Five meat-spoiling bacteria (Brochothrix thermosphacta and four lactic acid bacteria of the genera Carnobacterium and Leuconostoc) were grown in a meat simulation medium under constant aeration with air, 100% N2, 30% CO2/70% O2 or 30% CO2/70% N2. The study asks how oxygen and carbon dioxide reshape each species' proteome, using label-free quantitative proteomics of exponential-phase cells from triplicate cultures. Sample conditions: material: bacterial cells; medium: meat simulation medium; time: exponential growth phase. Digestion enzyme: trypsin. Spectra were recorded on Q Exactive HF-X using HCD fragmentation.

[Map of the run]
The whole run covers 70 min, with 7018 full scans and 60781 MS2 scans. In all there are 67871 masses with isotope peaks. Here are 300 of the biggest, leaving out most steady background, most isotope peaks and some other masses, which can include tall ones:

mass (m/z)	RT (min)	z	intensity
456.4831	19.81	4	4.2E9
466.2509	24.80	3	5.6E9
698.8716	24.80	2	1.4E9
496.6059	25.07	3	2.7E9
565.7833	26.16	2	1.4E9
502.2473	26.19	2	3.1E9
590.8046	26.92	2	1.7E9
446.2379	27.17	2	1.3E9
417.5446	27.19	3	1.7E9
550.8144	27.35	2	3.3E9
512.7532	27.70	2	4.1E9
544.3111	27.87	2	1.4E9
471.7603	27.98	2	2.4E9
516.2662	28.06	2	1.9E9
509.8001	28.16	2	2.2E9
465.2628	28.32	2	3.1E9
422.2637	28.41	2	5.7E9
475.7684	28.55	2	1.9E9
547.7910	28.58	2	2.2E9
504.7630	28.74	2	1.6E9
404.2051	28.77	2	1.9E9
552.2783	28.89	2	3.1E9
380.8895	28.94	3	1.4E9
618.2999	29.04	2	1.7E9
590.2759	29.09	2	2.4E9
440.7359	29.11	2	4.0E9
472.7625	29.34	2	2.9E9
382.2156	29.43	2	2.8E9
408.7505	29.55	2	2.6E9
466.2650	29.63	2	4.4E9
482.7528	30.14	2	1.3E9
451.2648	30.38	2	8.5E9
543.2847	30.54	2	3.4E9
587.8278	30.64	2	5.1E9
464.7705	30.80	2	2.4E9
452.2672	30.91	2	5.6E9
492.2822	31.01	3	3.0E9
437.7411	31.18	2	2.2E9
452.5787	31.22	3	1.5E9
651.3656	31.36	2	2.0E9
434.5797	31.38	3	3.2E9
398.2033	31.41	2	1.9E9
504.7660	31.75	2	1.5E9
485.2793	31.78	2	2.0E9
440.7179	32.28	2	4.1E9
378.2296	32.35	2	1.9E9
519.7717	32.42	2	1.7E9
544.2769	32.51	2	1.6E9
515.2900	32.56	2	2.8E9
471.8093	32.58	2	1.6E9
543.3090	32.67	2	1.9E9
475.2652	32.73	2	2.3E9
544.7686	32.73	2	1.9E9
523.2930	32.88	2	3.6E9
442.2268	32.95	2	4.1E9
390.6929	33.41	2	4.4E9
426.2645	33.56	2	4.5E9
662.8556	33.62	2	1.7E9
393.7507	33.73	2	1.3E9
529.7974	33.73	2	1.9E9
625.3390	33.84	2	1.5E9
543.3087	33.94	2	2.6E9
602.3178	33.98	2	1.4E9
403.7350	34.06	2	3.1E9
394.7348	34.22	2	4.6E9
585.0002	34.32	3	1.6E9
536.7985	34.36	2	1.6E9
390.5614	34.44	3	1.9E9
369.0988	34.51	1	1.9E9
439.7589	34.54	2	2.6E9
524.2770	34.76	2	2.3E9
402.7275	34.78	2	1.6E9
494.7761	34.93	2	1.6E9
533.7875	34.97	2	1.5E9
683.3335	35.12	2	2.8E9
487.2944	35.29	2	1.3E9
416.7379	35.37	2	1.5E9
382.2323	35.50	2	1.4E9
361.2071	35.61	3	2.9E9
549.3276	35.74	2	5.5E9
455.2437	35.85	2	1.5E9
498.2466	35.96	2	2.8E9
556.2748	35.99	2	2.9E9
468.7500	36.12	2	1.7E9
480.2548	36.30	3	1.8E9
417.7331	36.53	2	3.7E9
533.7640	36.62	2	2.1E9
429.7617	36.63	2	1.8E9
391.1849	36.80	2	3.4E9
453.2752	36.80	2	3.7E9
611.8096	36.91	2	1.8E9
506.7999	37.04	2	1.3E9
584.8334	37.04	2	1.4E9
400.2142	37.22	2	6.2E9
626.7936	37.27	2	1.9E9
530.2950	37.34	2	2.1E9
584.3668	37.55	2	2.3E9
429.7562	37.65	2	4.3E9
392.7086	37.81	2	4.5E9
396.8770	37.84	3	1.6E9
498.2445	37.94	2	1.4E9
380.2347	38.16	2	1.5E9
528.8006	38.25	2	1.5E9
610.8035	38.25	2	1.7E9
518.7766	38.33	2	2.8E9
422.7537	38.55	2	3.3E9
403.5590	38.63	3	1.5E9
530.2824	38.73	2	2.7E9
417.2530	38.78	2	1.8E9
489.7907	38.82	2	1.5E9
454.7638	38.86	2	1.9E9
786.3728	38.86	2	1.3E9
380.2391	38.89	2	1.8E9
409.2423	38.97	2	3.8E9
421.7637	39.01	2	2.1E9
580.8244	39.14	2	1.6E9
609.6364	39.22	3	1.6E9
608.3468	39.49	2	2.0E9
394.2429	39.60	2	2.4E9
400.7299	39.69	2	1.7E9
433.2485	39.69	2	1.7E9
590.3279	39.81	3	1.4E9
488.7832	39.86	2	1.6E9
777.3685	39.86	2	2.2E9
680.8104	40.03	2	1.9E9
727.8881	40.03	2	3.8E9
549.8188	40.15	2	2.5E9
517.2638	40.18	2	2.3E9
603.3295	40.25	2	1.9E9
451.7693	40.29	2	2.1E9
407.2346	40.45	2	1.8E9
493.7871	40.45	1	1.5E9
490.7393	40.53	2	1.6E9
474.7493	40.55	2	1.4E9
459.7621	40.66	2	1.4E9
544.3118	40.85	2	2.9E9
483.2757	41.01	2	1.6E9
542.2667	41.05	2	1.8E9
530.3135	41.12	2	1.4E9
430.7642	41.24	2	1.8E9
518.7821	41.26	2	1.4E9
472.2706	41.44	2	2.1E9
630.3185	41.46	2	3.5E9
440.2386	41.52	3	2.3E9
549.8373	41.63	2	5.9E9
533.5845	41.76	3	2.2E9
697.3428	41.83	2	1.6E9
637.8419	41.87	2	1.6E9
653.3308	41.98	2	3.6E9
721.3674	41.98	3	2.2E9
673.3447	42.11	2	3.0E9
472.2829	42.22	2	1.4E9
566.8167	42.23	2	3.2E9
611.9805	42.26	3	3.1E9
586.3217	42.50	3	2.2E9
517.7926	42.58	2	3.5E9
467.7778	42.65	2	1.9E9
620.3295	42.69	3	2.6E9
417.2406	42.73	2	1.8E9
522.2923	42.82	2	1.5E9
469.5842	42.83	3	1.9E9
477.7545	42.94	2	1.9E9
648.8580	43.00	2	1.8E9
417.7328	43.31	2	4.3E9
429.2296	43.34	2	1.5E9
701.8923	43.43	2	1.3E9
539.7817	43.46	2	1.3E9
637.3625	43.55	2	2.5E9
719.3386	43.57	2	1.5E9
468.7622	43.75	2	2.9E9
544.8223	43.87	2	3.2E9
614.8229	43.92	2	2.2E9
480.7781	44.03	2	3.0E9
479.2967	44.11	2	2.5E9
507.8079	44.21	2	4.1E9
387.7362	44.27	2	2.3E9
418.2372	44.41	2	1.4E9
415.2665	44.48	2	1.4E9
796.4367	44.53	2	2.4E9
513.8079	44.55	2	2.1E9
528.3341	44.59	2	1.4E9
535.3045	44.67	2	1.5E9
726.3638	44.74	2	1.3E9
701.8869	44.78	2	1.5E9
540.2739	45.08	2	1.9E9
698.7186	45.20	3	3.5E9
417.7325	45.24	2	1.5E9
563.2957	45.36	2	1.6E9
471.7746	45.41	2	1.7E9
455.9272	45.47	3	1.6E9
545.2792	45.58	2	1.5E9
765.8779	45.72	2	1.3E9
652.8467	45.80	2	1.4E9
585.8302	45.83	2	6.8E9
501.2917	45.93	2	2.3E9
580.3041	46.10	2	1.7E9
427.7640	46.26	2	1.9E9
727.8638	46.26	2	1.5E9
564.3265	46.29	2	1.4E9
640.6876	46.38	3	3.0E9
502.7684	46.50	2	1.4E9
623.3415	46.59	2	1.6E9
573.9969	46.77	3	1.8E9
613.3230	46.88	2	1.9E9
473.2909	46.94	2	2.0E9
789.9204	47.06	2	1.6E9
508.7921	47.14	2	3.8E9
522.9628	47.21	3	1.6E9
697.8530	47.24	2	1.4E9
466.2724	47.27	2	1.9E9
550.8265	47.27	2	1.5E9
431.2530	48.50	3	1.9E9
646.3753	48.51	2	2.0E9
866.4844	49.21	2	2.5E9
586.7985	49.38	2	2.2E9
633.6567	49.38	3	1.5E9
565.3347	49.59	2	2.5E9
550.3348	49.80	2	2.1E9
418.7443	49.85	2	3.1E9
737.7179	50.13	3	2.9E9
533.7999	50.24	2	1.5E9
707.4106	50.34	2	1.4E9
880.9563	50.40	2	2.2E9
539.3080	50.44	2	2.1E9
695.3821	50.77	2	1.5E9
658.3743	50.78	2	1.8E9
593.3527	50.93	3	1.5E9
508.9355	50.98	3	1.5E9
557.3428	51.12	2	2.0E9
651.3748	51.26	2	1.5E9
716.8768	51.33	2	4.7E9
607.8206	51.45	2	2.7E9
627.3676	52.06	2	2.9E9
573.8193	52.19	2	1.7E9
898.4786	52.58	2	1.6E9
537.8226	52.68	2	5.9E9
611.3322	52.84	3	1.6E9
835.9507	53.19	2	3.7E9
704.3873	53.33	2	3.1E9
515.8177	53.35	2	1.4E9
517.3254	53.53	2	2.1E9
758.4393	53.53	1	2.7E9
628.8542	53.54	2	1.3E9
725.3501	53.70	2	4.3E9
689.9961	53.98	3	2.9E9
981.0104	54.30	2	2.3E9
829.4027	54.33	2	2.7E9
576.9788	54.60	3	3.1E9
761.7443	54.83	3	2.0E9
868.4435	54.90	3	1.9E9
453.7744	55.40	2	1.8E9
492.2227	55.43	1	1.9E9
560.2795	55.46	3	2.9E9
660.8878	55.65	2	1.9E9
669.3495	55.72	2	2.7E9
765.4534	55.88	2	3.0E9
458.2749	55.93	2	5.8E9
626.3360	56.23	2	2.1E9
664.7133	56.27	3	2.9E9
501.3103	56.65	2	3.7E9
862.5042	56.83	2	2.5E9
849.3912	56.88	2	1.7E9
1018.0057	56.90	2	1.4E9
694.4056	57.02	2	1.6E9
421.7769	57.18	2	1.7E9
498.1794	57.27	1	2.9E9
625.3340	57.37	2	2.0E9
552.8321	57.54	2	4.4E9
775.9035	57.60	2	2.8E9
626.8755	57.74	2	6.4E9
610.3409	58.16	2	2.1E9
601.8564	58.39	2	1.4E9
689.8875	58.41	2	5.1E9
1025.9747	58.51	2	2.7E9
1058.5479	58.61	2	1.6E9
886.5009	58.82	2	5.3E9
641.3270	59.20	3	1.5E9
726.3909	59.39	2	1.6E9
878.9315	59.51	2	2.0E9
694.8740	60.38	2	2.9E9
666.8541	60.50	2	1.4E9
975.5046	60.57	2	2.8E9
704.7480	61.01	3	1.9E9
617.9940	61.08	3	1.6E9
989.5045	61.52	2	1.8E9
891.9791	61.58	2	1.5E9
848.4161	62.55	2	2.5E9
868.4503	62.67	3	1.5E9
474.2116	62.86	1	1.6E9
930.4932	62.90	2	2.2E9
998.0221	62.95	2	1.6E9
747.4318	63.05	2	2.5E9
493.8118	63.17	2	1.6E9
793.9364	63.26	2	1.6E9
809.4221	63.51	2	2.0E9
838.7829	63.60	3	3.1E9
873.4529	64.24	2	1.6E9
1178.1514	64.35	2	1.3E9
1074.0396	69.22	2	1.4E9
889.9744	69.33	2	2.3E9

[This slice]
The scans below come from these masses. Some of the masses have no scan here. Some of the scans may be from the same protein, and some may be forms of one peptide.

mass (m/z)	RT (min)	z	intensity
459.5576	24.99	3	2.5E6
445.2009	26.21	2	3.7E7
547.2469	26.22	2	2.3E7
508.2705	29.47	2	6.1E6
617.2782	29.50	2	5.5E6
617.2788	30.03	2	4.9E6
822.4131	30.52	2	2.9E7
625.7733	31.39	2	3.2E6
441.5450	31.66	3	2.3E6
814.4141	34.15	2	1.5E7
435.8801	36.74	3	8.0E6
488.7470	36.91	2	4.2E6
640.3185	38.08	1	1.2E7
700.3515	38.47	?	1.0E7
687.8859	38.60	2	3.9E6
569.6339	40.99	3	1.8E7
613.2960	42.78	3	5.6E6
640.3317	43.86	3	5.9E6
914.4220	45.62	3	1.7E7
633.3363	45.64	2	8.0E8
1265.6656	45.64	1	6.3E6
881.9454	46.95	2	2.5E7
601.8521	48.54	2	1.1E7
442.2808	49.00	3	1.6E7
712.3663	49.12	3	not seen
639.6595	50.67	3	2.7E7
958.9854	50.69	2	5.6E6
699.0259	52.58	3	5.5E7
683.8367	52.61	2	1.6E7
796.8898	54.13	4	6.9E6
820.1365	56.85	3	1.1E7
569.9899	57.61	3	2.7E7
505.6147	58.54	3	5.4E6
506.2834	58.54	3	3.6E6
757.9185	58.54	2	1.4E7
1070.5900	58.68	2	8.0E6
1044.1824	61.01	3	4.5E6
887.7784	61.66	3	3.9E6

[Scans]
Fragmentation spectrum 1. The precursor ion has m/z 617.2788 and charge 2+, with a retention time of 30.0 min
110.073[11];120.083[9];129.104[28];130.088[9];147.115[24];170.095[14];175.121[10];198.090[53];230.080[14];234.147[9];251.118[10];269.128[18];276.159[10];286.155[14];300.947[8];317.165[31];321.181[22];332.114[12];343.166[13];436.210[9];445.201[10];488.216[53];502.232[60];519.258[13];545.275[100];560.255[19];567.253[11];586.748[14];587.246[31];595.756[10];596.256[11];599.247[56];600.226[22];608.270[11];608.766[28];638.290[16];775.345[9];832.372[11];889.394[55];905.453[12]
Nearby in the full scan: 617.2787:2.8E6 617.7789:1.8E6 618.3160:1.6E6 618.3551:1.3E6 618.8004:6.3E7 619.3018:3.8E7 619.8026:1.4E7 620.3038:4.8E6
Peptide matches:
1. (+26)-NGFGGHAMDSSK (likely, 70%)
From: Decarboxylating 6-phosphogluconate dehydrogenase (gnd, A0AB35G114), if the peptide is right
Labelled peaks:
147.115 y1
234.147 y2
321.181 y3
436.210 y4
567.253 y5
638.290 y6
775.345 y7
832.372 y8
889.394 y9
445.201 y9 2+
198.090 b2
129.104 y1-H2O
130.088 y1-NH3
170.095 a2
317.165 a3
608.270 precursor-H2O 2+
608.766 precursor-NH3 2+
110.073 imm(H)
120.083 imm(F)

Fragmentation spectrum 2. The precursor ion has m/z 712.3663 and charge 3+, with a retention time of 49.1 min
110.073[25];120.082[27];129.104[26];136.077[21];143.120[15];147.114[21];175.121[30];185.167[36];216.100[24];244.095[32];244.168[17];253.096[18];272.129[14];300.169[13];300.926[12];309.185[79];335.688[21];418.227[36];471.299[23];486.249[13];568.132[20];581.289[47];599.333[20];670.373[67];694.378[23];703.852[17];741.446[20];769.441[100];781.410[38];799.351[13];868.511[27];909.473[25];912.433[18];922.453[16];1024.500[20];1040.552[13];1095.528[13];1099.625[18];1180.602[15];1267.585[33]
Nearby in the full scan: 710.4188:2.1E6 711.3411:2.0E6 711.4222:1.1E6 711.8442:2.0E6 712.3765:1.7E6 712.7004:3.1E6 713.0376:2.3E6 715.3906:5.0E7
Peptide matches:
1. RSQNLAVVGDADQSIYGWR (near certain, 99%)
From: ATP-dependent DNA helicase (pcrA, A0AB35FZY1)
Labelled peaks:
175.121 y1
418.227 y3
581.289 y4
694.378 y5
781.410 y6
909.473 y7
1024.500 y8
1095.528 y9
1267.585 y11
486.249 b4
599.333 b5
300.169 b5 2+
670.373 b6
335.688 b6 2+
769.441 b7
868.511 b8
1040.552 b10
741.446 a7
216.100 int(SQ)
244.095 int(DQ)
272.129 int(VGD)
136.077 imm(Y)

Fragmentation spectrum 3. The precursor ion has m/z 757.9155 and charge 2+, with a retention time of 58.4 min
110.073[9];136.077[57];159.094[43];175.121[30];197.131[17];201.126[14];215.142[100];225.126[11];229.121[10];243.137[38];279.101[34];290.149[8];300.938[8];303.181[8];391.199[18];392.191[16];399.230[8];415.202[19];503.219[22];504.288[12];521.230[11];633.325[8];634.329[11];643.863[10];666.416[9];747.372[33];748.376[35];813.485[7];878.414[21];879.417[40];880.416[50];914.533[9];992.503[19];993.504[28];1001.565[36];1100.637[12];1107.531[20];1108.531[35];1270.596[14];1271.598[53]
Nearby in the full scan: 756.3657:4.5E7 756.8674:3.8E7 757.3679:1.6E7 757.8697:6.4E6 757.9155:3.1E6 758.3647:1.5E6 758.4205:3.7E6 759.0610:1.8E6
Peptide matches:
1. DIWVSTFHALAVR (very likely, 90%)
From: ATP-dependent DNA helicase (pcrA, A0AB35FZY1)
Labelled peaks:
175.121 y1
666.416 y6
813.485 y7
914.533 y8
1001.565 y9
1100.637 y10
643.863 y11 2+
229.121 b2
415.202 b3
201.126 a2
110.073 imm(H)
159.094 imm(W)
Probably mixed in: EIYDLMNELTDR, 2+, precursor 756.37. Ions: b2 243.137, y2 290.149, y3 391.199, y4 504.288, b4 521.230, y5 633.325, y6 747.372, y7 878.414

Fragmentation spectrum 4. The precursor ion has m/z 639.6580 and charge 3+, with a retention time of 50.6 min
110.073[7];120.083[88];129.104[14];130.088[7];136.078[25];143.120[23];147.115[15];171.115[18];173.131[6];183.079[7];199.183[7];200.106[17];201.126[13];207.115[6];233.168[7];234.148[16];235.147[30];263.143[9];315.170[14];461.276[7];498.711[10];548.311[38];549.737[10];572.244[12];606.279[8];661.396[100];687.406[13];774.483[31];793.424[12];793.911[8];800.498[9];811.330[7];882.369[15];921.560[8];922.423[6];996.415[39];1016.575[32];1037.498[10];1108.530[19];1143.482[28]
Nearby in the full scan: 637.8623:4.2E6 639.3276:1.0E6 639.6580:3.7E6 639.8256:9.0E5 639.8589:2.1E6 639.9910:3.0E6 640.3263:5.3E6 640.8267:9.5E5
Peptide matches:
1. AQTEHDEANFILSNISK (near certain, 99%)
From: ATP-dependent DNA helicase (pcrA, A0AB35FZY1)
Labelled peaks:
147.115 y1
234.148 y2
461.276 y4
548.311 y5
661.396 y6
774.483 y7
921.560 y8
200.106 b2
811.330 b7
882.369 b8
996.415 b9
498.711 b9 2+
1143.482 b10
572.244 b10 2+
129.104 y1-H2O
130.088 y1-NH3
183.079 b2-NH3
173.131 int(LS-CO)
201.126 int(LS)
315.170 int(LSN)
110.073 imm(H)
120.083 imm(F)

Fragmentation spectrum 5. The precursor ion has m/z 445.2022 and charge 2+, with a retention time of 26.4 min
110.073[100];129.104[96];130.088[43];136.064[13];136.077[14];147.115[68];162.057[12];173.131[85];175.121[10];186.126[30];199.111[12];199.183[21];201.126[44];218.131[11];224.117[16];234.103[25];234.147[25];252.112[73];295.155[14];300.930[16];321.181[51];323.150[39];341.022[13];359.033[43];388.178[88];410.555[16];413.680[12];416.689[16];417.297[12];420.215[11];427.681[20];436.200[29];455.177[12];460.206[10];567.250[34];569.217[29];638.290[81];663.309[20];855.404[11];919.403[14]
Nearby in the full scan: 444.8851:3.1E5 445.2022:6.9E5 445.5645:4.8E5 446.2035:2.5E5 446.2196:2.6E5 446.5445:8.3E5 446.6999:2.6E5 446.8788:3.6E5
Peptide matches:
1. GGHAMDSSK (near certain, 99%)
From: Decarboxylating 6-phosphogluconate dehydrogenase (gnd, A0AB35G114)
Labelled peaks:
147.115 y1
234.147 y2
321.181 y3
567.250 y5
638.290 y6
388.178 y7 2+
416.689 y8 2+
252.112 b3
323.150 b4
569.217 b6
129.104 y1-H2O
130.088 y1-NH3
234.103 b3-H2O
224.117 a3
295.155 a4
436.200 precursor-H2O 2+
455.177 int(HAMD)
110.073 imm(H)

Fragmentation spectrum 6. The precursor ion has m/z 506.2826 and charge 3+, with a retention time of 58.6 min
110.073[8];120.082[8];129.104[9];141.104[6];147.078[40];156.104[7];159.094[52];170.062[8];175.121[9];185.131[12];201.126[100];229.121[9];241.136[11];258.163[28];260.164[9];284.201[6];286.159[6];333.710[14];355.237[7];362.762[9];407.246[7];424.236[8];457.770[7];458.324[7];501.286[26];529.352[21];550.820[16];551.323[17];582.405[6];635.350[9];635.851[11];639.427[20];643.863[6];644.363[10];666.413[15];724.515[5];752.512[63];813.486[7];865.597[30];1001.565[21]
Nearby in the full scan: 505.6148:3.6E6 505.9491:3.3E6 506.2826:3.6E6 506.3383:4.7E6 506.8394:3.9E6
Peptide matches:
1. DIWVSTFHALAVR at M+2 (near certain, 99%)
From: ATP-dependent DNA helicase (pcrA, A0AB35FZY1)
Labelled peaks:
175.121 y1
529.352 y5
666.413 y6
333.710 y6 2+
813.486 y7
407.246 y7 2+
457.770 y8 2+
1001.565 y9
501.286 y9 2+
550.820 y10 2+
643.863 y11 2+
229.121 b2
635.350 y11-NH3 2+
201.126 a2
185.131 int(AL)
258.163 int(WV-CO)
284.201 int(LAV)
286.159 int(WV)
355.237 int(ALAV)
110.073 imm(H)
120.082 imm(F)
159.094 imm(W)
551.323 y10 2+ 13C
635.851 y11-NH3 2+ 13C
644.363 y11 2+ 13C

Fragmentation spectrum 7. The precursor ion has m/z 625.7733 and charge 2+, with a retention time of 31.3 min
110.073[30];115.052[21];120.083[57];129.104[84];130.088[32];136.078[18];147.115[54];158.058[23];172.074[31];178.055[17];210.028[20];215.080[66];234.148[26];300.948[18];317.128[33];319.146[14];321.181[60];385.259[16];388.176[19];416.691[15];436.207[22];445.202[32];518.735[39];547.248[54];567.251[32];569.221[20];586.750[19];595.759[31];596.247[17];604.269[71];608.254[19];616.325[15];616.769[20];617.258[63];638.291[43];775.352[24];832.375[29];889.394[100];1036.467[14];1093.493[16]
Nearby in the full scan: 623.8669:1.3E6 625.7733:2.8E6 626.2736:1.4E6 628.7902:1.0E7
Compared with scan 5, the neutral mass is about 361.14 Da heavier. Recurring here: that scan's y1, y2, y3, y5, y6, y7 2+ and y8 2+.
Peptide matches:
1. (carb)-NGFGGHAMDSSK (very likely, 90%)
From: Decarboxylating 6-phosphogluconate dehydrogenase (gnd, A0AB35G114)
Labelled peaks:
147.115 y1
234.148 y2
321.181 y3
436.207 y4
567.251 y5
638.291 y6
775.352 y7
388.176 y7 2+
832.375 y8
416.691 y8 2+
889.394 y9
445.202 y9 2+
1036.467 y10
518.735 y10 2+
1093.493 y11
547.248 y11 2+
158.058 b1
215.080 b2
129.104 y1-H2O
130.088 y1-NH3
616.769 precursor-H2O 2+
617.258 precursor-NH3 2+
115.052 int(GG)
319.146 int(GFGG)
110.073 imm(H)
120.083 imm(F)

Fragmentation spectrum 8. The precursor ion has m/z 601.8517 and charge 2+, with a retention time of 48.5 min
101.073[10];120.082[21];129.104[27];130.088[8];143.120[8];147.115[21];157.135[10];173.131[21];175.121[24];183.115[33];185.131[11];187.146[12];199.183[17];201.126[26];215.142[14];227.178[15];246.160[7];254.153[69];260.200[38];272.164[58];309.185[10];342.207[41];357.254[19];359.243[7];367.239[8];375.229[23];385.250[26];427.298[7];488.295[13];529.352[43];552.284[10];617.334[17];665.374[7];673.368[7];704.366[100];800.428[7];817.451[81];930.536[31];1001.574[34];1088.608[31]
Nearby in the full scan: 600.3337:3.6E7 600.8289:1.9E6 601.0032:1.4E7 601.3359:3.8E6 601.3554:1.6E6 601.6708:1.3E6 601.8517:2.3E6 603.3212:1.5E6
Peptide matches:
1. ISALLSEEIAR at M+1 (near certain, 99%)
From: ATP-dependent DNA helicase (pcrA, A0AB35FZY1)
Labelled peaks:
175.121 y1
246.160 y2
359.243 y3
617.334 y5
704.366 y6
817.451 y7
930.536 y8
1001.574 y9
1088.608 y10
201.126 b2
272.164 b3
385.250 b4
800.428 y7-NH3
183.115 b2-H2O
254.153 b3-H2O
367.239 b4-H2O
173.131 a2
357.254 a4
157.135 int(AL-CO)
185.131 int(AL)
199.183 int(LL-CO)
227.178 int(LL)

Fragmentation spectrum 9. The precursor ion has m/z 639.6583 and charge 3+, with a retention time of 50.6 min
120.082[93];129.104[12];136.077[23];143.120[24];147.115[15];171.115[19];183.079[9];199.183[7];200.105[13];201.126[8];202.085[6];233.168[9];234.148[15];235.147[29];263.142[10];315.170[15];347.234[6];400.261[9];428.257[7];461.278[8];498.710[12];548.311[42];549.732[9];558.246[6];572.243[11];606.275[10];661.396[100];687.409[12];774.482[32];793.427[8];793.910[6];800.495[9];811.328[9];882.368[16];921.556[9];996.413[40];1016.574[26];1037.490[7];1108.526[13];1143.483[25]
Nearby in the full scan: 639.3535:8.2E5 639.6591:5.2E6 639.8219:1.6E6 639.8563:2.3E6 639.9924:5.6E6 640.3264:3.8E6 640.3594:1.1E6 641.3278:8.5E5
Same precursor as scan 4 and at about the same time. Shared peaks include scan 4's b10 2+, y1, y2, y4, y5, y6, y7 and y8.
Peptide matches:
1. AQTEHDEANFILSNISK (near certain, 99%)
From: ATP-dependent DNA helicase (pcrA, A0AB35FZY1)
Labelled peaks:
147.115 y1
234.148 y2
347.234 y3
461.278 y4
548.311 y5
661.396 y6
774.482 y7
921.556 y8
200.105 b2
811.328 b7
882.368 b8
996.413 b9
498.710 b9 2+
1143.483 b10
572.243 b10 2+
129.104 y1-H2O
183.079 b2-NH3
201.126 int(LS)
202.085 int(SN)
315.170 int(LSN)
428.257 int(ILSN)
120.082 imm(F)

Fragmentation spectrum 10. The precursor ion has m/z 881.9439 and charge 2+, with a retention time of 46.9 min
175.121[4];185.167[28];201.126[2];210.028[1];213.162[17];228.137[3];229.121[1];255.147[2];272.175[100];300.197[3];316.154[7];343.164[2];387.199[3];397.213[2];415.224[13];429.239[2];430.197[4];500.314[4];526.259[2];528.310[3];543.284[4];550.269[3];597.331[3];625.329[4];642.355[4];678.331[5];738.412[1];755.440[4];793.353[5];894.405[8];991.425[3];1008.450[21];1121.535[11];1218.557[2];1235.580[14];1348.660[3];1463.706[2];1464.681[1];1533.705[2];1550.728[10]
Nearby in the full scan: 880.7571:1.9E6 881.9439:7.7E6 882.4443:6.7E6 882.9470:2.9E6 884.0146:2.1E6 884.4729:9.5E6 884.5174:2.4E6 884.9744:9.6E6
Peptide matches:
1. VISDLNLNTDQYDPR (near certain, 99%)
From: ATP-dependent DNA helicase (pcrA, A0AB35FZY1)
Labelled peaks:
175.121 y1
272.175 y2
387.199 y3
550.269 y4
678.331 y5
793.353 y6
894.405 y7
1008.450 y8
1121.535 y9
1235.580 y10
1348.660 y11
1463.706 y12
1550.728 y13
213.162 b2
300.197 b3
415.224 b4
528.310 b5
642.355 b6
755.440 b7
255.147 y2-NH3
991.425 y8-NH3
1218.557 y10-NH3
1533.705 y13-NH3
397.213 b4-H2O
625.329 b6-NH3
738.412 b7-NH3
185.167 a2
500.314 a5
201.126 int(IS)
228.137 int(LN)
229.121 int(DL)
316.154 int(ISD)
343.164 int(DLN)
429.239 int(ISDL)
430.197 int(SDLN)

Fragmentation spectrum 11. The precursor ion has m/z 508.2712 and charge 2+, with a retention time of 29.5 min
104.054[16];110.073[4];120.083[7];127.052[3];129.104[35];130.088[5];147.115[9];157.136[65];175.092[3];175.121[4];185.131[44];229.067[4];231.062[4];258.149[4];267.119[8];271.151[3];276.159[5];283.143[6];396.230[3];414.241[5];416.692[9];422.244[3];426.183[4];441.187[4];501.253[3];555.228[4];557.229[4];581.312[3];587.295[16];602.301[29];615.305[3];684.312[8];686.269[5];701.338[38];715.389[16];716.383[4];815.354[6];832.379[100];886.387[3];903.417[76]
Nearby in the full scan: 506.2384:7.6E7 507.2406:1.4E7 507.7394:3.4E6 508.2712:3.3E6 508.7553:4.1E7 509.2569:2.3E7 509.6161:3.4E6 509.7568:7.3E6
Peptide matches:
1. GDKITYYR (very likely, 90%)
From: ATP-dependent DNA helicase (pcrA, A0AB35FZY1)
Labelled peaks:
175.121 y1
501.253 y3
602.301 y4
715.389 y5
422.244 y6 2+
414.241 b4
258.149 b5 2+
283.143 b3-H2O
396.230 b4-H2O

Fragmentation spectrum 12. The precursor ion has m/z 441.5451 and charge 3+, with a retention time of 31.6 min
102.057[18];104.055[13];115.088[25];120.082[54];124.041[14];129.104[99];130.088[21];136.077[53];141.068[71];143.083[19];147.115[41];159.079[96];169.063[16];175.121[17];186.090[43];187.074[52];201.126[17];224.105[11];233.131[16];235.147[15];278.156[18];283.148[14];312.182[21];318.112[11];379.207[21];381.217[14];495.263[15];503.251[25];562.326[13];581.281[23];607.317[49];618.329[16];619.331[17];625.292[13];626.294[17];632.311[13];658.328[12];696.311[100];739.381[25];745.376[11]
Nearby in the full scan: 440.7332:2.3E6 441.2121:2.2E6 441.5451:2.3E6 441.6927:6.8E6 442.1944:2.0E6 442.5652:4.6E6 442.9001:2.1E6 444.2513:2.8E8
Peptide matches:
1. ANMPYTM(ox)VGGHK at M+1 (toss-up, 45%)
From: ATP-dependent DNA helicase (pcrA, A0AB35FZY1), if the peptide is right
Labelled peaks:
147.115 y1
745.376 y7
503.251 y9 2+
186.090 b2
129.104 y1-H2O
130.088 y1-NH3
169.063 b2-NH3
104.055 imm(M)
136.077 imm(Y)

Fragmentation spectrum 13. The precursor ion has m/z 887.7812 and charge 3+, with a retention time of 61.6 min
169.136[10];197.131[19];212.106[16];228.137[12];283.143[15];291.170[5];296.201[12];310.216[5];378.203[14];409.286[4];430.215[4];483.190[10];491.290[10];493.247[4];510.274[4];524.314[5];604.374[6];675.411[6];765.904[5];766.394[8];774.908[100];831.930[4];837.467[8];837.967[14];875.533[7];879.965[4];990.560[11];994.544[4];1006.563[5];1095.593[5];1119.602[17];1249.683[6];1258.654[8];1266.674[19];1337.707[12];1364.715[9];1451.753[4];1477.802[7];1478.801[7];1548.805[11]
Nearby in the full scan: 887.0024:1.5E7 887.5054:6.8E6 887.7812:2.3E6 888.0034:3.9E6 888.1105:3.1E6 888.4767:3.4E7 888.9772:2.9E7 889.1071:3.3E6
Peptide matches:
1. QADNAFQETVAEVYTSYQAELKR (toss-up, 60%)
From: ATP-dependent DNA helicase (pcrA, A0AB35FZY1), if the peptide is right
Labelled peaks:
994.544 y8
1095.593 y9
1258.654 y10
483.190 b5-NH3

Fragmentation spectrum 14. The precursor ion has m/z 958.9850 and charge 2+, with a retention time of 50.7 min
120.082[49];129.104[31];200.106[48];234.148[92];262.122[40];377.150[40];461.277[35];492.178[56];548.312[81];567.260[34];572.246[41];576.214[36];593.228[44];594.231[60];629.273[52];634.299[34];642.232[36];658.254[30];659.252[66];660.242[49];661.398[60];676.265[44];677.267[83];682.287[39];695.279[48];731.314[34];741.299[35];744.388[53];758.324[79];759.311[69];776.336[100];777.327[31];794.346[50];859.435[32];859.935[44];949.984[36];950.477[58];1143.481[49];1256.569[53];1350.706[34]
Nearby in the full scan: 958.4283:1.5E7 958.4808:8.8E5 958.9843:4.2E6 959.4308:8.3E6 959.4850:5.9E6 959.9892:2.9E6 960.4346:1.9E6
The same neutral mass as scan 9, in a different charge state and at about the same time. Recurring here: that scan's b2, b10, b10 2+, y2, y4, y5 and y6.
Peptide matches:
1. AQTEHDEANFILSNISK (near certain, 99%)
From: ATP-dependent DNA helicase (pcrA, A0AB35FZY1)
Labelled peaks:
234.148 y2
461.277 y4
548.312 y5
661.398 y6
1350.706 y12
744.388 y13 2+
859.435 y15 2+
200.106 b2
567.260 b5
682.287 b6
1143.481 b10
572.246 b10 2+
1256.569 b11
129.104 y1-H2O
949.984 precursor-H2O 2+
950.477 precursor-NH3 2+
120.082 imm(F)
859.935 y15 2+ 13C

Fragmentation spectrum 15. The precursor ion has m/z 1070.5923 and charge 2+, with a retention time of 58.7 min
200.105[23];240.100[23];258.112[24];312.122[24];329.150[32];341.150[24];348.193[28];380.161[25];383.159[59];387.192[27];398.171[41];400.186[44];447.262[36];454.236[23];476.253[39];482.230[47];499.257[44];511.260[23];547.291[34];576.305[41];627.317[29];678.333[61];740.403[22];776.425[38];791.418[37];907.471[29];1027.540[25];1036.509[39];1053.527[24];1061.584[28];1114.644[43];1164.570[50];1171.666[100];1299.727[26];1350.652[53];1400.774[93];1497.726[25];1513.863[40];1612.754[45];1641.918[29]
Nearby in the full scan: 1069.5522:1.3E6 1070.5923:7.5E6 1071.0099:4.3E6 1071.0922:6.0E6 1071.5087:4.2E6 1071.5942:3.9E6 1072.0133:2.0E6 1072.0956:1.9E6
Peptide matches:
1. QAEAVQITQGPLLIMAGAGSGK (near certain, 99%)
From: ATP-dependent DNA helicase (pcrA, A0AB35FZY1)
Labelled peaks:
348.193 y4
476.253 y6
547.291 y7
678.333 y8
791.418 y9
1114.644 y12
1171.666 y13
1299.727 y14
1400.774 y15
1513.863 y16
1641.918 y17
200.105 b2
329.150 b3
400.186 b4
499.257 b5
627.317 b6
740.403 b7
312.122 b3-NH3
383.159 b4-NH3
482.230 b5-NH3
1061.584 precursor-H2O 2+
Probably mixed in: EQTGIDFWQEMSIETAQK, 2+, precursor 1071.01. Ions: b2 258.112, y4 447.262, y5 576.305, y7 776.425, y8 907.471, y9 1036.509, y10 1164.570, y11 1350.652, y12 1497.726, y13 1612.754

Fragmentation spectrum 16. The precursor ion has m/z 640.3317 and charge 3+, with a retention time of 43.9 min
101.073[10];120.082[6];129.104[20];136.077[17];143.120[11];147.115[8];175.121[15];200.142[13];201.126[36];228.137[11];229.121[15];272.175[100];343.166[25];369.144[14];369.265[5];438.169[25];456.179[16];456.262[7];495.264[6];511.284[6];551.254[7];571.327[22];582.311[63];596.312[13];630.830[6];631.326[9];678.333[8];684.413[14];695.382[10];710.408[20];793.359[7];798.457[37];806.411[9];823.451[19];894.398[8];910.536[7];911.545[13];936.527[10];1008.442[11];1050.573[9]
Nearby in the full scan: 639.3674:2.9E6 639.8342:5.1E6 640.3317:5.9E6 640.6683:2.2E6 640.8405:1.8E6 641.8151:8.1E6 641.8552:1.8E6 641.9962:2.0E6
Compared with scan 10, the neutral mass is about 156.10 Da heavier. Shared peaks include that scan's y1, y2, y5, y6, y7 and y8. Shifted by that mass: that scan's b2 to 369.265 (b3 here), b4 to 571.327 (b5 here), b5 to 684.413 (b6 here), b6 to 798.457 (b7 here), b7 to 911.545 (b8 here).
Peptide matches:
1. RVISDLNLNTDQYDPR (near certain, 99%)
From: ATP-dependent DNA helicase (pcrA, A0AB35FZY1)
Labelled peaks:
175.121 y1
272.175 y2
678.333 y5
793.359 y6
894.398 y7
1008.442 y8
369.265 b3
571.327 b5
684.413 b6
798.457 b7
911.545 b8
120.082 b2-NH3 2+
343.166 int(DLN)
101.073 imm(Q)
136.077 imm(Y)

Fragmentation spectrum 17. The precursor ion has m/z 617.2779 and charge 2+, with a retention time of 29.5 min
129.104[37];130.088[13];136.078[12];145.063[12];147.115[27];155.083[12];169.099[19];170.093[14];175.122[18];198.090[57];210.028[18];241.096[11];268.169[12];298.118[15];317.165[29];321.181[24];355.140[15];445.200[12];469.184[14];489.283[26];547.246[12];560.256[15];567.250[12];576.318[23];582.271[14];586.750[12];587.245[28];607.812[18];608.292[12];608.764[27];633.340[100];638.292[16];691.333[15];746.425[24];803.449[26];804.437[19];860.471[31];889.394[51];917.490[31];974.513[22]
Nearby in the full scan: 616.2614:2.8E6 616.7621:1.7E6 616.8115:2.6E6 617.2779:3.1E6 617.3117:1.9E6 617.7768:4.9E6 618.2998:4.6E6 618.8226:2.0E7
Relative to scan 7, this peptide measures about 16.99 Da lighter. Recurring here: scan 7's y1, y3, y5, y6, y9, y9 2+ and y11 2+. Shifted by that mass: that scan's b2 to 198.090.
Peptide matches:
1. (+26)-NGFGGHAMDSSK (very likely, 85%)
From: Decarboxylating 6-phosphogluconate dehydrogenase (gnd, A0AB35G114)
Labelled peaks:
147.115 y1
321.181 y3
567.250 y5
638.292 y6
889.394 y9
445.200 y9 2+
547.246 y11 2+
198.090 b2
129.104 y1-H2O
130.088 y1-NH3
170.093 a2
317.165 a3
608.764 precursor-NH3 2+

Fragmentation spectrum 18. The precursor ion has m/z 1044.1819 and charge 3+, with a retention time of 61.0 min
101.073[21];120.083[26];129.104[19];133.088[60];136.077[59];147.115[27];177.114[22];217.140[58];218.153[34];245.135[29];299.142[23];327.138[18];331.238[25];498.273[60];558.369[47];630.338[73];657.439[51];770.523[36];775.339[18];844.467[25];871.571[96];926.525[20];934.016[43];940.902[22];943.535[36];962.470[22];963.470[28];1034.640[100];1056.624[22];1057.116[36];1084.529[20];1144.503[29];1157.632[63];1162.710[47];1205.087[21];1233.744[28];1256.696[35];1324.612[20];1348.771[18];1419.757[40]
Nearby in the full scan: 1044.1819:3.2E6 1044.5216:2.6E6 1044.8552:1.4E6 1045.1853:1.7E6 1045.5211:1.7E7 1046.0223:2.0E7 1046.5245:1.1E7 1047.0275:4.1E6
Peptide matches:
1. QFEYLHVDEYQDTNDAQYTIVNLLAK (very likely, 90%)
From: ATP-dependent DNA helicase (pcrA, A0AB35FZY1)
Labelled peaks:
147.115 y1
218.153 y2
331.238 y3
558.369 y5
657.439 y6
770.523 y7
871.571 y8
1034.640 y9
1162.710 y10
1233.744 y11
1348.771 y12
1324.612 b10
129.104 y1-H2O
1144.503 b9-NH3
775.339 b12-H2O 2+
940.902 b15-NH3 2+
101.073 a1
120.083 imm(F)
136.077 imm(Y)

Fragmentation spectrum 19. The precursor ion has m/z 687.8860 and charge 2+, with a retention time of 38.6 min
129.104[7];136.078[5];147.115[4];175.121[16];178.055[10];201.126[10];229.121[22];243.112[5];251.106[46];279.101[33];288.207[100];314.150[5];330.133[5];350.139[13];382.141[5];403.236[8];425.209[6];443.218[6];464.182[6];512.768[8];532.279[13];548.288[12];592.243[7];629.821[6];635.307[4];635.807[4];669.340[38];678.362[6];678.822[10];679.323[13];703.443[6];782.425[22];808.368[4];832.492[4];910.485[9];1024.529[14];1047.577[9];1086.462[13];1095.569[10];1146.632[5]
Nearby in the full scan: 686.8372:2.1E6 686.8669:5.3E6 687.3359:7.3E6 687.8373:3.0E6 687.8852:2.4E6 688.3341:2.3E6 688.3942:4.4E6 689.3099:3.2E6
Peptide matches: no peptide assigned

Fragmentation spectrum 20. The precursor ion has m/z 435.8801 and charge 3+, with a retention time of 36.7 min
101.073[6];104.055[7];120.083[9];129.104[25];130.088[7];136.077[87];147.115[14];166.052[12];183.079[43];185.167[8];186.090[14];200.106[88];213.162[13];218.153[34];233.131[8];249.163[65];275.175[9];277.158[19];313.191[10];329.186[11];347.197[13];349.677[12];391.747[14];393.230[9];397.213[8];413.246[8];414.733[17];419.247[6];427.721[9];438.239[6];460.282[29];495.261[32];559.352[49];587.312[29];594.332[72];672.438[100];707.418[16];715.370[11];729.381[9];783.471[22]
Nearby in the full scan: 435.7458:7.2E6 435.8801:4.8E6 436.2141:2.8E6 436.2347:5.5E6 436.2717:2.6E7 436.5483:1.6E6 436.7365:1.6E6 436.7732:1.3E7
Peptide matches:
1. ANMPYTMVGGHK (very likely, 90%)
From: ATP-dependent DNA helicase (pcrA, A0AB35FZY1)
Labelled peaks:
147.115 y1
729.381 y7
186.090 b2
130.088 y1-NH3
104.055 imm(M)
136.077 imm(Y)

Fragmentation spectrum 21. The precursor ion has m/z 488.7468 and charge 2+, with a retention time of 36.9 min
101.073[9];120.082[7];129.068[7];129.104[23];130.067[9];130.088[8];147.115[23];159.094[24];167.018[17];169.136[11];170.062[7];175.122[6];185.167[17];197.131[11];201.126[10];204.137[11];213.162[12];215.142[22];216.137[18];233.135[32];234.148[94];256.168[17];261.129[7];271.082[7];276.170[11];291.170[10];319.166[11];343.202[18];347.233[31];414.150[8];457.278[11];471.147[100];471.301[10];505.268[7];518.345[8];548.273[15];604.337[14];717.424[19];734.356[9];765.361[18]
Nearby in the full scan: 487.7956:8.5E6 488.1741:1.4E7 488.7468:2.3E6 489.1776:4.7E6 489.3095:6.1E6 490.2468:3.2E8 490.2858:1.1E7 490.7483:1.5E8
Peptide matches:
1. ELWTQN(deam)GK (very likely, 90%)
From: ATP-dependent DNA helicase (pcrA, A0AB35FZY1)
Labelled peaks:
147.115 y1
204.137 y2
319.166 y3
548.273 y5
734.356 y6
129.104 y1-H2O
130.088 y1-NH3
215.142 a2
101.073 imm(Q)
159.094 imm(W)

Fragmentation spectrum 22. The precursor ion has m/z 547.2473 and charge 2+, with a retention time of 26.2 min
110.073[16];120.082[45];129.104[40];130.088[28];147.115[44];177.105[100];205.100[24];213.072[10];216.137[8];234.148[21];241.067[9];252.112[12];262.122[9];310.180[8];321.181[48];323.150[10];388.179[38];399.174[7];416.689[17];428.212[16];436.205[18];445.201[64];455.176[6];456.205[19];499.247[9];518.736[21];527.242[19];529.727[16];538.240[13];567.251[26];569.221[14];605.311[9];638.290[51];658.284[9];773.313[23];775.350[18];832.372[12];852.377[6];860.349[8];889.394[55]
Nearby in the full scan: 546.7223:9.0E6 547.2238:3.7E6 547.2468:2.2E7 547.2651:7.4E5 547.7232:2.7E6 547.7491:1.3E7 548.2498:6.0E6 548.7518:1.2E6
Against scan 5, the neutral mass is about 204.09 Da heavier. The two peak together, so the shorter may have broken off the longer in the ion source. The peaks in common include that scan's y1, y2, y3, y5, y6, y7 2+ and y8 2+. Moved by the same mass: that scan's b3 to 456.205 (b5 here), b4 to 527.242 (b6 here), b6 to 773.313 (b8 here).
Peptide matches:
1. GFGGHAMDSSK (near certain, 99%)
From: Decarboxylating 6-phosphogluconate dehydrogenase (gnd, A0AB35G114)
Labelled peaks:
147.115 y1
234.148 y2
321.181 y3
436.205 y4
567.251 y5
638.290 y6
775.350 y7
388.179 y7 2+
832.372 y8
416.689 y8 2+
889.394 y9
445.201 y9 2+
518.736 y10 2+
205.100 b2
262.122 b3
456.205 b5
527.242 b6
658.284 b7
773.313 b8
860.349 b9
129.104 y1-H2O
130.088 y1-NH3
216.137 y2-H2O
177.105 a2
428.212 a5
499.247 a6
538.240 precursor-H2O 2+
252.112 int(GGH)
323.150 int(GGHA)
455.176 int(HAMD)
110.073 imm(H)
120.082 imm(F)

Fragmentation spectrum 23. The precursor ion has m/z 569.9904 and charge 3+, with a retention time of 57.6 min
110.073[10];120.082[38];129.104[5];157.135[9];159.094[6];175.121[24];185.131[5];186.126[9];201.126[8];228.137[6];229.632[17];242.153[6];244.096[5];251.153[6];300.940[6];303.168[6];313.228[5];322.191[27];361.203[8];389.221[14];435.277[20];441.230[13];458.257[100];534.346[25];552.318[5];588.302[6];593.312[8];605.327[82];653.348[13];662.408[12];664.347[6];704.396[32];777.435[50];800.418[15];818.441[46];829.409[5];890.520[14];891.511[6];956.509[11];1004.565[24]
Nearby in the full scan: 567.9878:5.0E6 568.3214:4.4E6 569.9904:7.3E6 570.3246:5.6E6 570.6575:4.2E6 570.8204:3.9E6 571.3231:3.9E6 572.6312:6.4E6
Peptide matches:
1. IAHLVQDLNVFPWR (near certain, 99%)
From: ATP-dependent DNA helicase (pcrA, A0AB35FZY1)
Labelled peaks:
175.121 y1
361.203 y2
458.257 y3
229.632 y3 2+
605.327 y4
303.168 y4 2+
704.396 y5
818.441 y6
185.131 b2
322.191 b3
435.277 b4
534.346 b5
662.408 b6
777.435 b7
389.221 b7 2+
890.520 b8
1004.565 b9
552.318 b10 2+
441.230 y3-NH3
588.302 y4-NH3
157.135 a2
228.137 int(VQ)
244.096 int(QD)
251.153 int(HL)
110.073 imm(H)
120.082 imm(F)
159.094 imm(W)

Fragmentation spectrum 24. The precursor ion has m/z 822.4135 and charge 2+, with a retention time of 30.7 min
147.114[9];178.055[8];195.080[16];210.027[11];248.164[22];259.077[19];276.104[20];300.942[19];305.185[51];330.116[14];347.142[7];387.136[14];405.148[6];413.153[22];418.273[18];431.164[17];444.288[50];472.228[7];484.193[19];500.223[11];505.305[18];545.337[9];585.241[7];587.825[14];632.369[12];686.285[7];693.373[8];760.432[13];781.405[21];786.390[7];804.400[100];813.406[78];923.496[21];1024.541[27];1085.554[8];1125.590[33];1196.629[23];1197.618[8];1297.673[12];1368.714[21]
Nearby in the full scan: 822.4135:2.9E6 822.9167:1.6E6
Peptide matches:
1. QM(ox)ATATTYQSTPVTK (near certain, 99%)
From: a variant or close relative of ATP-dependent DNA helicase (pcrA, A0AB35FZY1)
Labelled peaks:
147.114 y1
248.164 y2
444.288 y4
545.337 y5
632.369 y6
760.432 y7
923.496 y8
1024.541 y9
1125.590 y10
1196.629 y11
1297.673 y12
1368.714 y13
276.104 b2
347.142 b3
259.077 b2-NH3
330.116 b3-NH3
431.164 b4-NH3
813.406 precursor-H2O 2+

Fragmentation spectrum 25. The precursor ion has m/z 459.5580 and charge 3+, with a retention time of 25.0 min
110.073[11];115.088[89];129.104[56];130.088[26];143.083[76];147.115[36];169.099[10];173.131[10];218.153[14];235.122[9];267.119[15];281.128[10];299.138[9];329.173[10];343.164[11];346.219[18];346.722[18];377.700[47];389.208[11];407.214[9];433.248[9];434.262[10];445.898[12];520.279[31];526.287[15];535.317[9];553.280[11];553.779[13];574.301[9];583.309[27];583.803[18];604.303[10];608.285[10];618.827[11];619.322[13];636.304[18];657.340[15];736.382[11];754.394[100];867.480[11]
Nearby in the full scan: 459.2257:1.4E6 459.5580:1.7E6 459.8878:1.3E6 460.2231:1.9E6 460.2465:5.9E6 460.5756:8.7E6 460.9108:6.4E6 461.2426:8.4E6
Peptide matches:
1. NDM(ox)LRPHDYAK at M+1 (toss-up, 40%)
From: ATP-dependent DNA helicase (pcrA, A0AB35FZY1), if the peptide is right
Labelled peaks:
147.115 y1
218.153 y2
129.104 y1-H2O
130.088 y1-NH3
110.073 imm(H)

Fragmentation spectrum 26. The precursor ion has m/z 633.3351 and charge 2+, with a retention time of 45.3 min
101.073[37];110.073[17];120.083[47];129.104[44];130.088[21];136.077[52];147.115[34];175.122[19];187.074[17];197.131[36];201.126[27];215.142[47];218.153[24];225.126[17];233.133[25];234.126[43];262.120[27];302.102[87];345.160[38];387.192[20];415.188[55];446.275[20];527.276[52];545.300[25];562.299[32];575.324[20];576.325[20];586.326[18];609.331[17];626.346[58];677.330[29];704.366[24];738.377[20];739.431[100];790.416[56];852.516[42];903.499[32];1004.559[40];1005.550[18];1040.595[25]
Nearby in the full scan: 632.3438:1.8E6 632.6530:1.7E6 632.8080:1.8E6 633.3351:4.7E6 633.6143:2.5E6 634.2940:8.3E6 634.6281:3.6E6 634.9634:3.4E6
Peptide matches:
1. NFTIIDTSAQR (near certain, 99%)
From: ATP-dependent DNA helicase (pcrA, A0AB35FZY1)
Labelled peaks:
175.122 y1
562.299 y5
677.330 y6
790.416 y7
903.499 y8
1004.559 y9
262.120 b2
704.366 b6
387.192 y7-NH3 2+
345.160 b3-H2O
234.126 a2
101.073 imm(Q)
120.083 imm(F)

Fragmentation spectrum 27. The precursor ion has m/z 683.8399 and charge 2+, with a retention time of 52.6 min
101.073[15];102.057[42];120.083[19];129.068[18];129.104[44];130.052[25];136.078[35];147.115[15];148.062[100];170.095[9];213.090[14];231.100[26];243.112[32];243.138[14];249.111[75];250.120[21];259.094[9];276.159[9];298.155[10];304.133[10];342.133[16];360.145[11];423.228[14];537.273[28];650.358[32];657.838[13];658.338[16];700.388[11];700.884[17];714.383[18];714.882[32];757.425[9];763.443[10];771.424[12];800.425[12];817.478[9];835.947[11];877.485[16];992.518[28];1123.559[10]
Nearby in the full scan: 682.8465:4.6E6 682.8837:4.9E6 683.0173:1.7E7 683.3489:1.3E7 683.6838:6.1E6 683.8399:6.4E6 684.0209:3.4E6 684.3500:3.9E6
Peptide matches:
1. GANMDNILNFEK at M+1 (near certain, 99%)
From: ATP-dependent DNA helicase (pcrA, A0AB35FZY1)
Labelled peaks:
147.115 y1
276.159 y2
423.228 y3
537.273 y4
650.358 y5
763.443 y6
877.485 y7
992.518 y8
1123.559 y9
129.068 b2
243.112 b3
129.104 y1-H2O
101.073 a2
102.057 imm(E)
120.083 imm(F)

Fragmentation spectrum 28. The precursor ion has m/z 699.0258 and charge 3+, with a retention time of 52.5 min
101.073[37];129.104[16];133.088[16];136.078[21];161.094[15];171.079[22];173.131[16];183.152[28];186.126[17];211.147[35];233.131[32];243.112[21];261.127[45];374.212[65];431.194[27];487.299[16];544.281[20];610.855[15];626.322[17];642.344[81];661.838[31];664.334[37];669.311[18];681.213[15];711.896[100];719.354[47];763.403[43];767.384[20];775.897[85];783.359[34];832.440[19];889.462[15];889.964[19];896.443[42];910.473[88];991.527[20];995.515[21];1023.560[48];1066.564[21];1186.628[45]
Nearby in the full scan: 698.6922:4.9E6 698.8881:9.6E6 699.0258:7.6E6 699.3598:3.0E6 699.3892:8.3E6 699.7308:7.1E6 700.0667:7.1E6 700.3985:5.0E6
Peptide matches:
1. STQNILDAANAVINHNNER at M+1 (near certain, 99%)
From: ATP-dependent DNA helicase (pcrA, A0AB35FZY1)
Labelled peaks:
669.311 y5
783.359 y6
896.443 y7
995.515 y8
626.322 y11 2+
661.838 y12 2+
719.354 y13 2+
775.897 y14 2+
832.440 y15 2+
889.462 y16 2+
431.194 b4
544.281 b5
767.384 y14-NH3 2+
171.079 b2-H2O
161.094 a2
101.073 imm(Q)
889.964 y16 2+ 13C

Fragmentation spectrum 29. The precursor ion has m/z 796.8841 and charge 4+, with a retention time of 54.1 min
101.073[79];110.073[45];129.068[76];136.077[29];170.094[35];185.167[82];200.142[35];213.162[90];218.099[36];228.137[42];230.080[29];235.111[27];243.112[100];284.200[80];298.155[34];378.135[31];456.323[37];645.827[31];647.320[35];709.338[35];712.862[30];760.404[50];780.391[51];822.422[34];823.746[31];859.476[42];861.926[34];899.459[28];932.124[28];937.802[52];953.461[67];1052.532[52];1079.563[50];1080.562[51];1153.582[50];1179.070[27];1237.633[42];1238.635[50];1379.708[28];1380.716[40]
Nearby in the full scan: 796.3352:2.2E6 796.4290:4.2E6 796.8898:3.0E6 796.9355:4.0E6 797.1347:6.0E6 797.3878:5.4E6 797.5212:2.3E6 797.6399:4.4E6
Peptide matches:
1. GANMDNILNFEKDYPTAHTVMLEQNYR (near certain, 99%)
From: ATP-dependent DNA helicase (pcrA, A0AB35FZY1)
Labelled peaks:
709.338 y5
822.422 y6
953.461 y7
1052.532 y8
1153.582 y9
645.827 y10 2+
780.391 y13 2+
861.926 y14 2+
823.746 y20 3+
899.459 y22 3+
937.802 y23 3+
129.068 b2
243.112 b3
101.073 a2
200.142 int(NI-CO)
228.137 int(NI)
230.080 int(DN)
110.073 imm(H)
136.077 imm(Y)
Probably mixed in: IVAAGTGYVLNDGSVR, 2+, precursor 796.44. Ions: b2 213.162, b3 284.200, y6 647.320, y7 760.404, y8 859.476, y10 1079.563, y12 1237.633, y14 1379.708

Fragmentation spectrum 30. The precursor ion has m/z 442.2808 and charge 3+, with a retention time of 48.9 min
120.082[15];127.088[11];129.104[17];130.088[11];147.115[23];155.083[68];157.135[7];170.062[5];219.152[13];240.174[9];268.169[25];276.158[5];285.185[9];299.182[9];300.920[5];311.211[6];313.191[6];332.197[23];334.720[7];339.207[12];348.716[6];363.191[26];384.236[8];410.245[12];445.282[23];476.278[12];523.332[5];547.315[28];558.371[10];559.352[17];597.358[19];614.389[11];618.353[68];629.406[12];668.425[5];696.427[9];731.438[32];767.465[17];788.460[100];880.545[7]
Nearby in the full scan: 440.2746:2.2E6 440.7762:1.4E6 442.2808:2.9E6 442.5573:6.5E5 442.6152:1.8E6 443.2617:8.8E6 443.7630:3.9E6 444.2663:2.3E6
Peptide matches: none found

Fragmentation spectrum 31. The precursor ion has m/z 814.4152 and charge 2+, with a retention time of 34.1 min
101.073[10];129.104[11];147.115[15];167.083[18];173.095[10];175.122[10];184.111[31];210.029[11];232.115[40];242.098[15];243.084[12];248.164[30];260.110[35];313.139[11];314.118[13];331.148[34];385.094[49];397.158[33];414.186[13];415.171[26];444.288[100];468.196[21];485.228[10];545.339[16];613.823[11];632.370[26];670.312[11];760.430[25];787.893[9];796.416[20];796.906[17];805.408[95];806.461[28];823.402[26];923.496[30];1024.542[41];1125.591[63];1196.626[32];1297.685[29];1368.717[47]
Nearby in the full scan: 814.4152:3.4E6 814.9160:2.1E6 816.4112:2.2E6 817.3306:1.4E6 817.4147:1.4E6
Against scan 24, this peptide measures about 16.00 Da lighter. Shared peaks include that scan's y6, y7, y8, y9, y10, y11, y12 and y13. Moved by the same mass: scan 24's b2 to 260.110, b3 to 331.148.
Peptide matches:
1. QMATATTYQSTPVTK (near certain, 99%)
From: a variant or close relative of ATP-dependent DNA helicase (pcrA, A0AB35FZY1)
Labelled peaks:
147.115 y1
248.164 y2
444.288 y4
545.339 y5
632.370 y6
760.430 y7
923.496 y8
1024.542 y9
1125.591 y10
1196.626 y11
1297.685 y12
1368.717 y13
260.110 b2
331.148 b3
129.104 y1-H2O
242.098 b2-H2O
243.084 b2-NH3
313.139 b3-H2O
314.118 b3-NH3
414.186 b4-H2O
415.171 b4-NH3
485.228 b5-H2O
101.073 a1
232.115 a2
805.408 precursor-H2O 2+
173.095 int(AT)

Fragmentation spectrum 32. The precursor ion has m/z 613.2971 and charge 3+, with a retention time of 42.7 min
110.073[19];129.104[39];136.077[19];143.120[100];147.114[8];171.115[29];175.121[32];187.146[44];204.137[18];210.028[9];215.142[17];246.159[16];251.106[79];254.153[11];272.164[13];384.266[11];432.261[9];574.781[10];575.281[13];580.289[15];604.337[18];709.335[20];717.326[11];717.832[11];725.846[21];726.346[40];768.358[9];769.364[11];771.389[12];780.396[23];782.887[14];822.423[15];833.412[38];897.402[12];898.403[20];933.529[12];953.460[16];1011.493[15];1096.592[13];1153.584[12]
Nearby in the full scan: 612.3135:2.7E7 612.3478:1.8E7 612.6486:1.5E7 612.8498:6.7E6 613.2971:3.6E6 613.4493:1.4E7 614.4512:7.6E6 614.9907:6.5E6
Against scan 29, this peptide measures about 1346.64 Da lighter. Recurring here: that scan's y5, y6, y7, y9 and y13 2+.
Peptide matches:
1. DYPTAHTVMLEQNYR (near certain, 99%)
From: ATP-dependent DNA helicase (pcrA, A0AB35FZY1)
Labelled peaks:
175.121 y1
580.289 y4
709.335 y5
822.423 y6
953.460 y7
1153.584 y9
780.396 y13 2+
771.389 y13-H2O 2+
251.106 a2
110.073 imm(H)
136.077 imm(Y)

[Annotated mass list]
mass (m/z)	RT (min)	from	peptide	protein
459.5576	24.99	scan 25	NDM(ox)LRPHDYAK at M+1 (only a guess)	pcrA, if the peptide is right
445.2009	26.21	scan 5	GGHAMDSSK	gnd
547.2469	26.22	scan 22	GFGGHAMDSSK	gnd
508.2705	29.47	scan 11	GDKITYYR	pcrA
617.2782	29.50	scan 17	(+26)-NGFGGHAMDSSK	gnd
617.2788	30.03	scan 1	(+26)-NGFGGHAMDSSK (uncertain)	gnd, if the peptide is right
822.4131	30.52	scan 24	QM(ox)ATATTYQSTPVTK	a variant or close relative of pcrA
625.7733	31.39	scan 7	(carb)-NGFGGHAMDSSK	gnd
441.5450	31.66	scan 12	ANMPYTM(ox)VGGHK at M+1 (only a guess)	pcrA, if the peptide is right
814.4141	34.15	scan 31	QMATATTYQSTPVTK	a variant or close relative of pcrA
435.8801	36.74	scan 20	ANMPYTMVGGHK	pcrA
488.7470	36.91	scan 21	ELWTQN(deam)GK	pcrA
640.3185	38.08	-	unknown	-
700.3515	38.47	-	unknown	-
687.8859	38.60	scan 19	unknown	-
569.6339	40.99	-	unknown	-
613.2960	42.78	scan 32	DYPTAHTVMLEQNYR	pcrA
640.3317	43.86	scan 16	RVISDLNLNTDQYDPR	pcrA
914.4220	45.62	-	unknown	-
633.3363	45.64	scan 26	NFTIIDTSAQR	pcrA
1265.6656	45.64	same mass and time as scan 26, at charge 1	NFTIIDTSAQR	pcrA
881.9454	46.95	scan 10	VISDLNLNTDQYDPR	pcrA
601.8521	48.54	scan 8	ISALLSEEIAR at M+1	pcrA
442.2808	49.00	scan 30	unknown	-
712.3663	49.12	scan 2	RSQNLAVVGDADQSIYGWR	pcrA
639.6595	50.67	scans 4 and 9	AQTEHDEANFILSNISK	pcrA
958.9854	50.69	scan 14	AQTEHDEANFILSNISK	pcrA
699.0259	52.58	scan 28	STQNILDAANAVINHNNER at M+1	pcrA
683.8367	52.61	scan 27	GANMDNILNFEK at M+1	pcrA
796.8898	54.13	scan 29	GANMDNILNFEKDYPTAHTVMLEQNYR	pcrA
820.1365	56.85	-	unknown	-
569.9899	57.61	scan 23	IAHLVQDLNVFPWR	pcrA
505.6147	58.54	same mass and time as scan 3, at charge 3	DIWVSTFHALAVR	pcrA
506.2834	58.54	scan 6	DIWVSTFHALAVR at M+2	pcrA
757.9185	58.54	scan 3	DIWVSTFHALAVR	pcrA
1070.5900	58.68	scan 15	QAEAVQITQGPLLIMAGAGSGK	pcrA
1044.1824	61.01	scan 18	QFEYLHVDEYQDTNDAQYTIVNLLAK	pcrA
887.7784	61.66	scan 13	QADNAFQETVAEVYTSYQAELKR (uncertain)	pcrA, if the peptide is right

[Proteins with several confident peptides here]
- Scans 2, 3, 4, 6, 8, 9, 10, 11, 14, 15, 16, 18, 20, 21, 23, 24, 26, 27, 28, 29, 31 and 32: 18 peptides of ATP-dependent DNA helicase (pcrA, A0AB35FZY1) or of its close relatives. Scans 12, 13 and 25 may belong here too.
- Scans 5, 7, 17 and 22: 3 peptides of Decarboxylating 6-phosphogluconate dehydrogenase (gnd, A0AB35G114). These scans cover residues 291-302 of its 302 residues. Scan 1 may belong here too.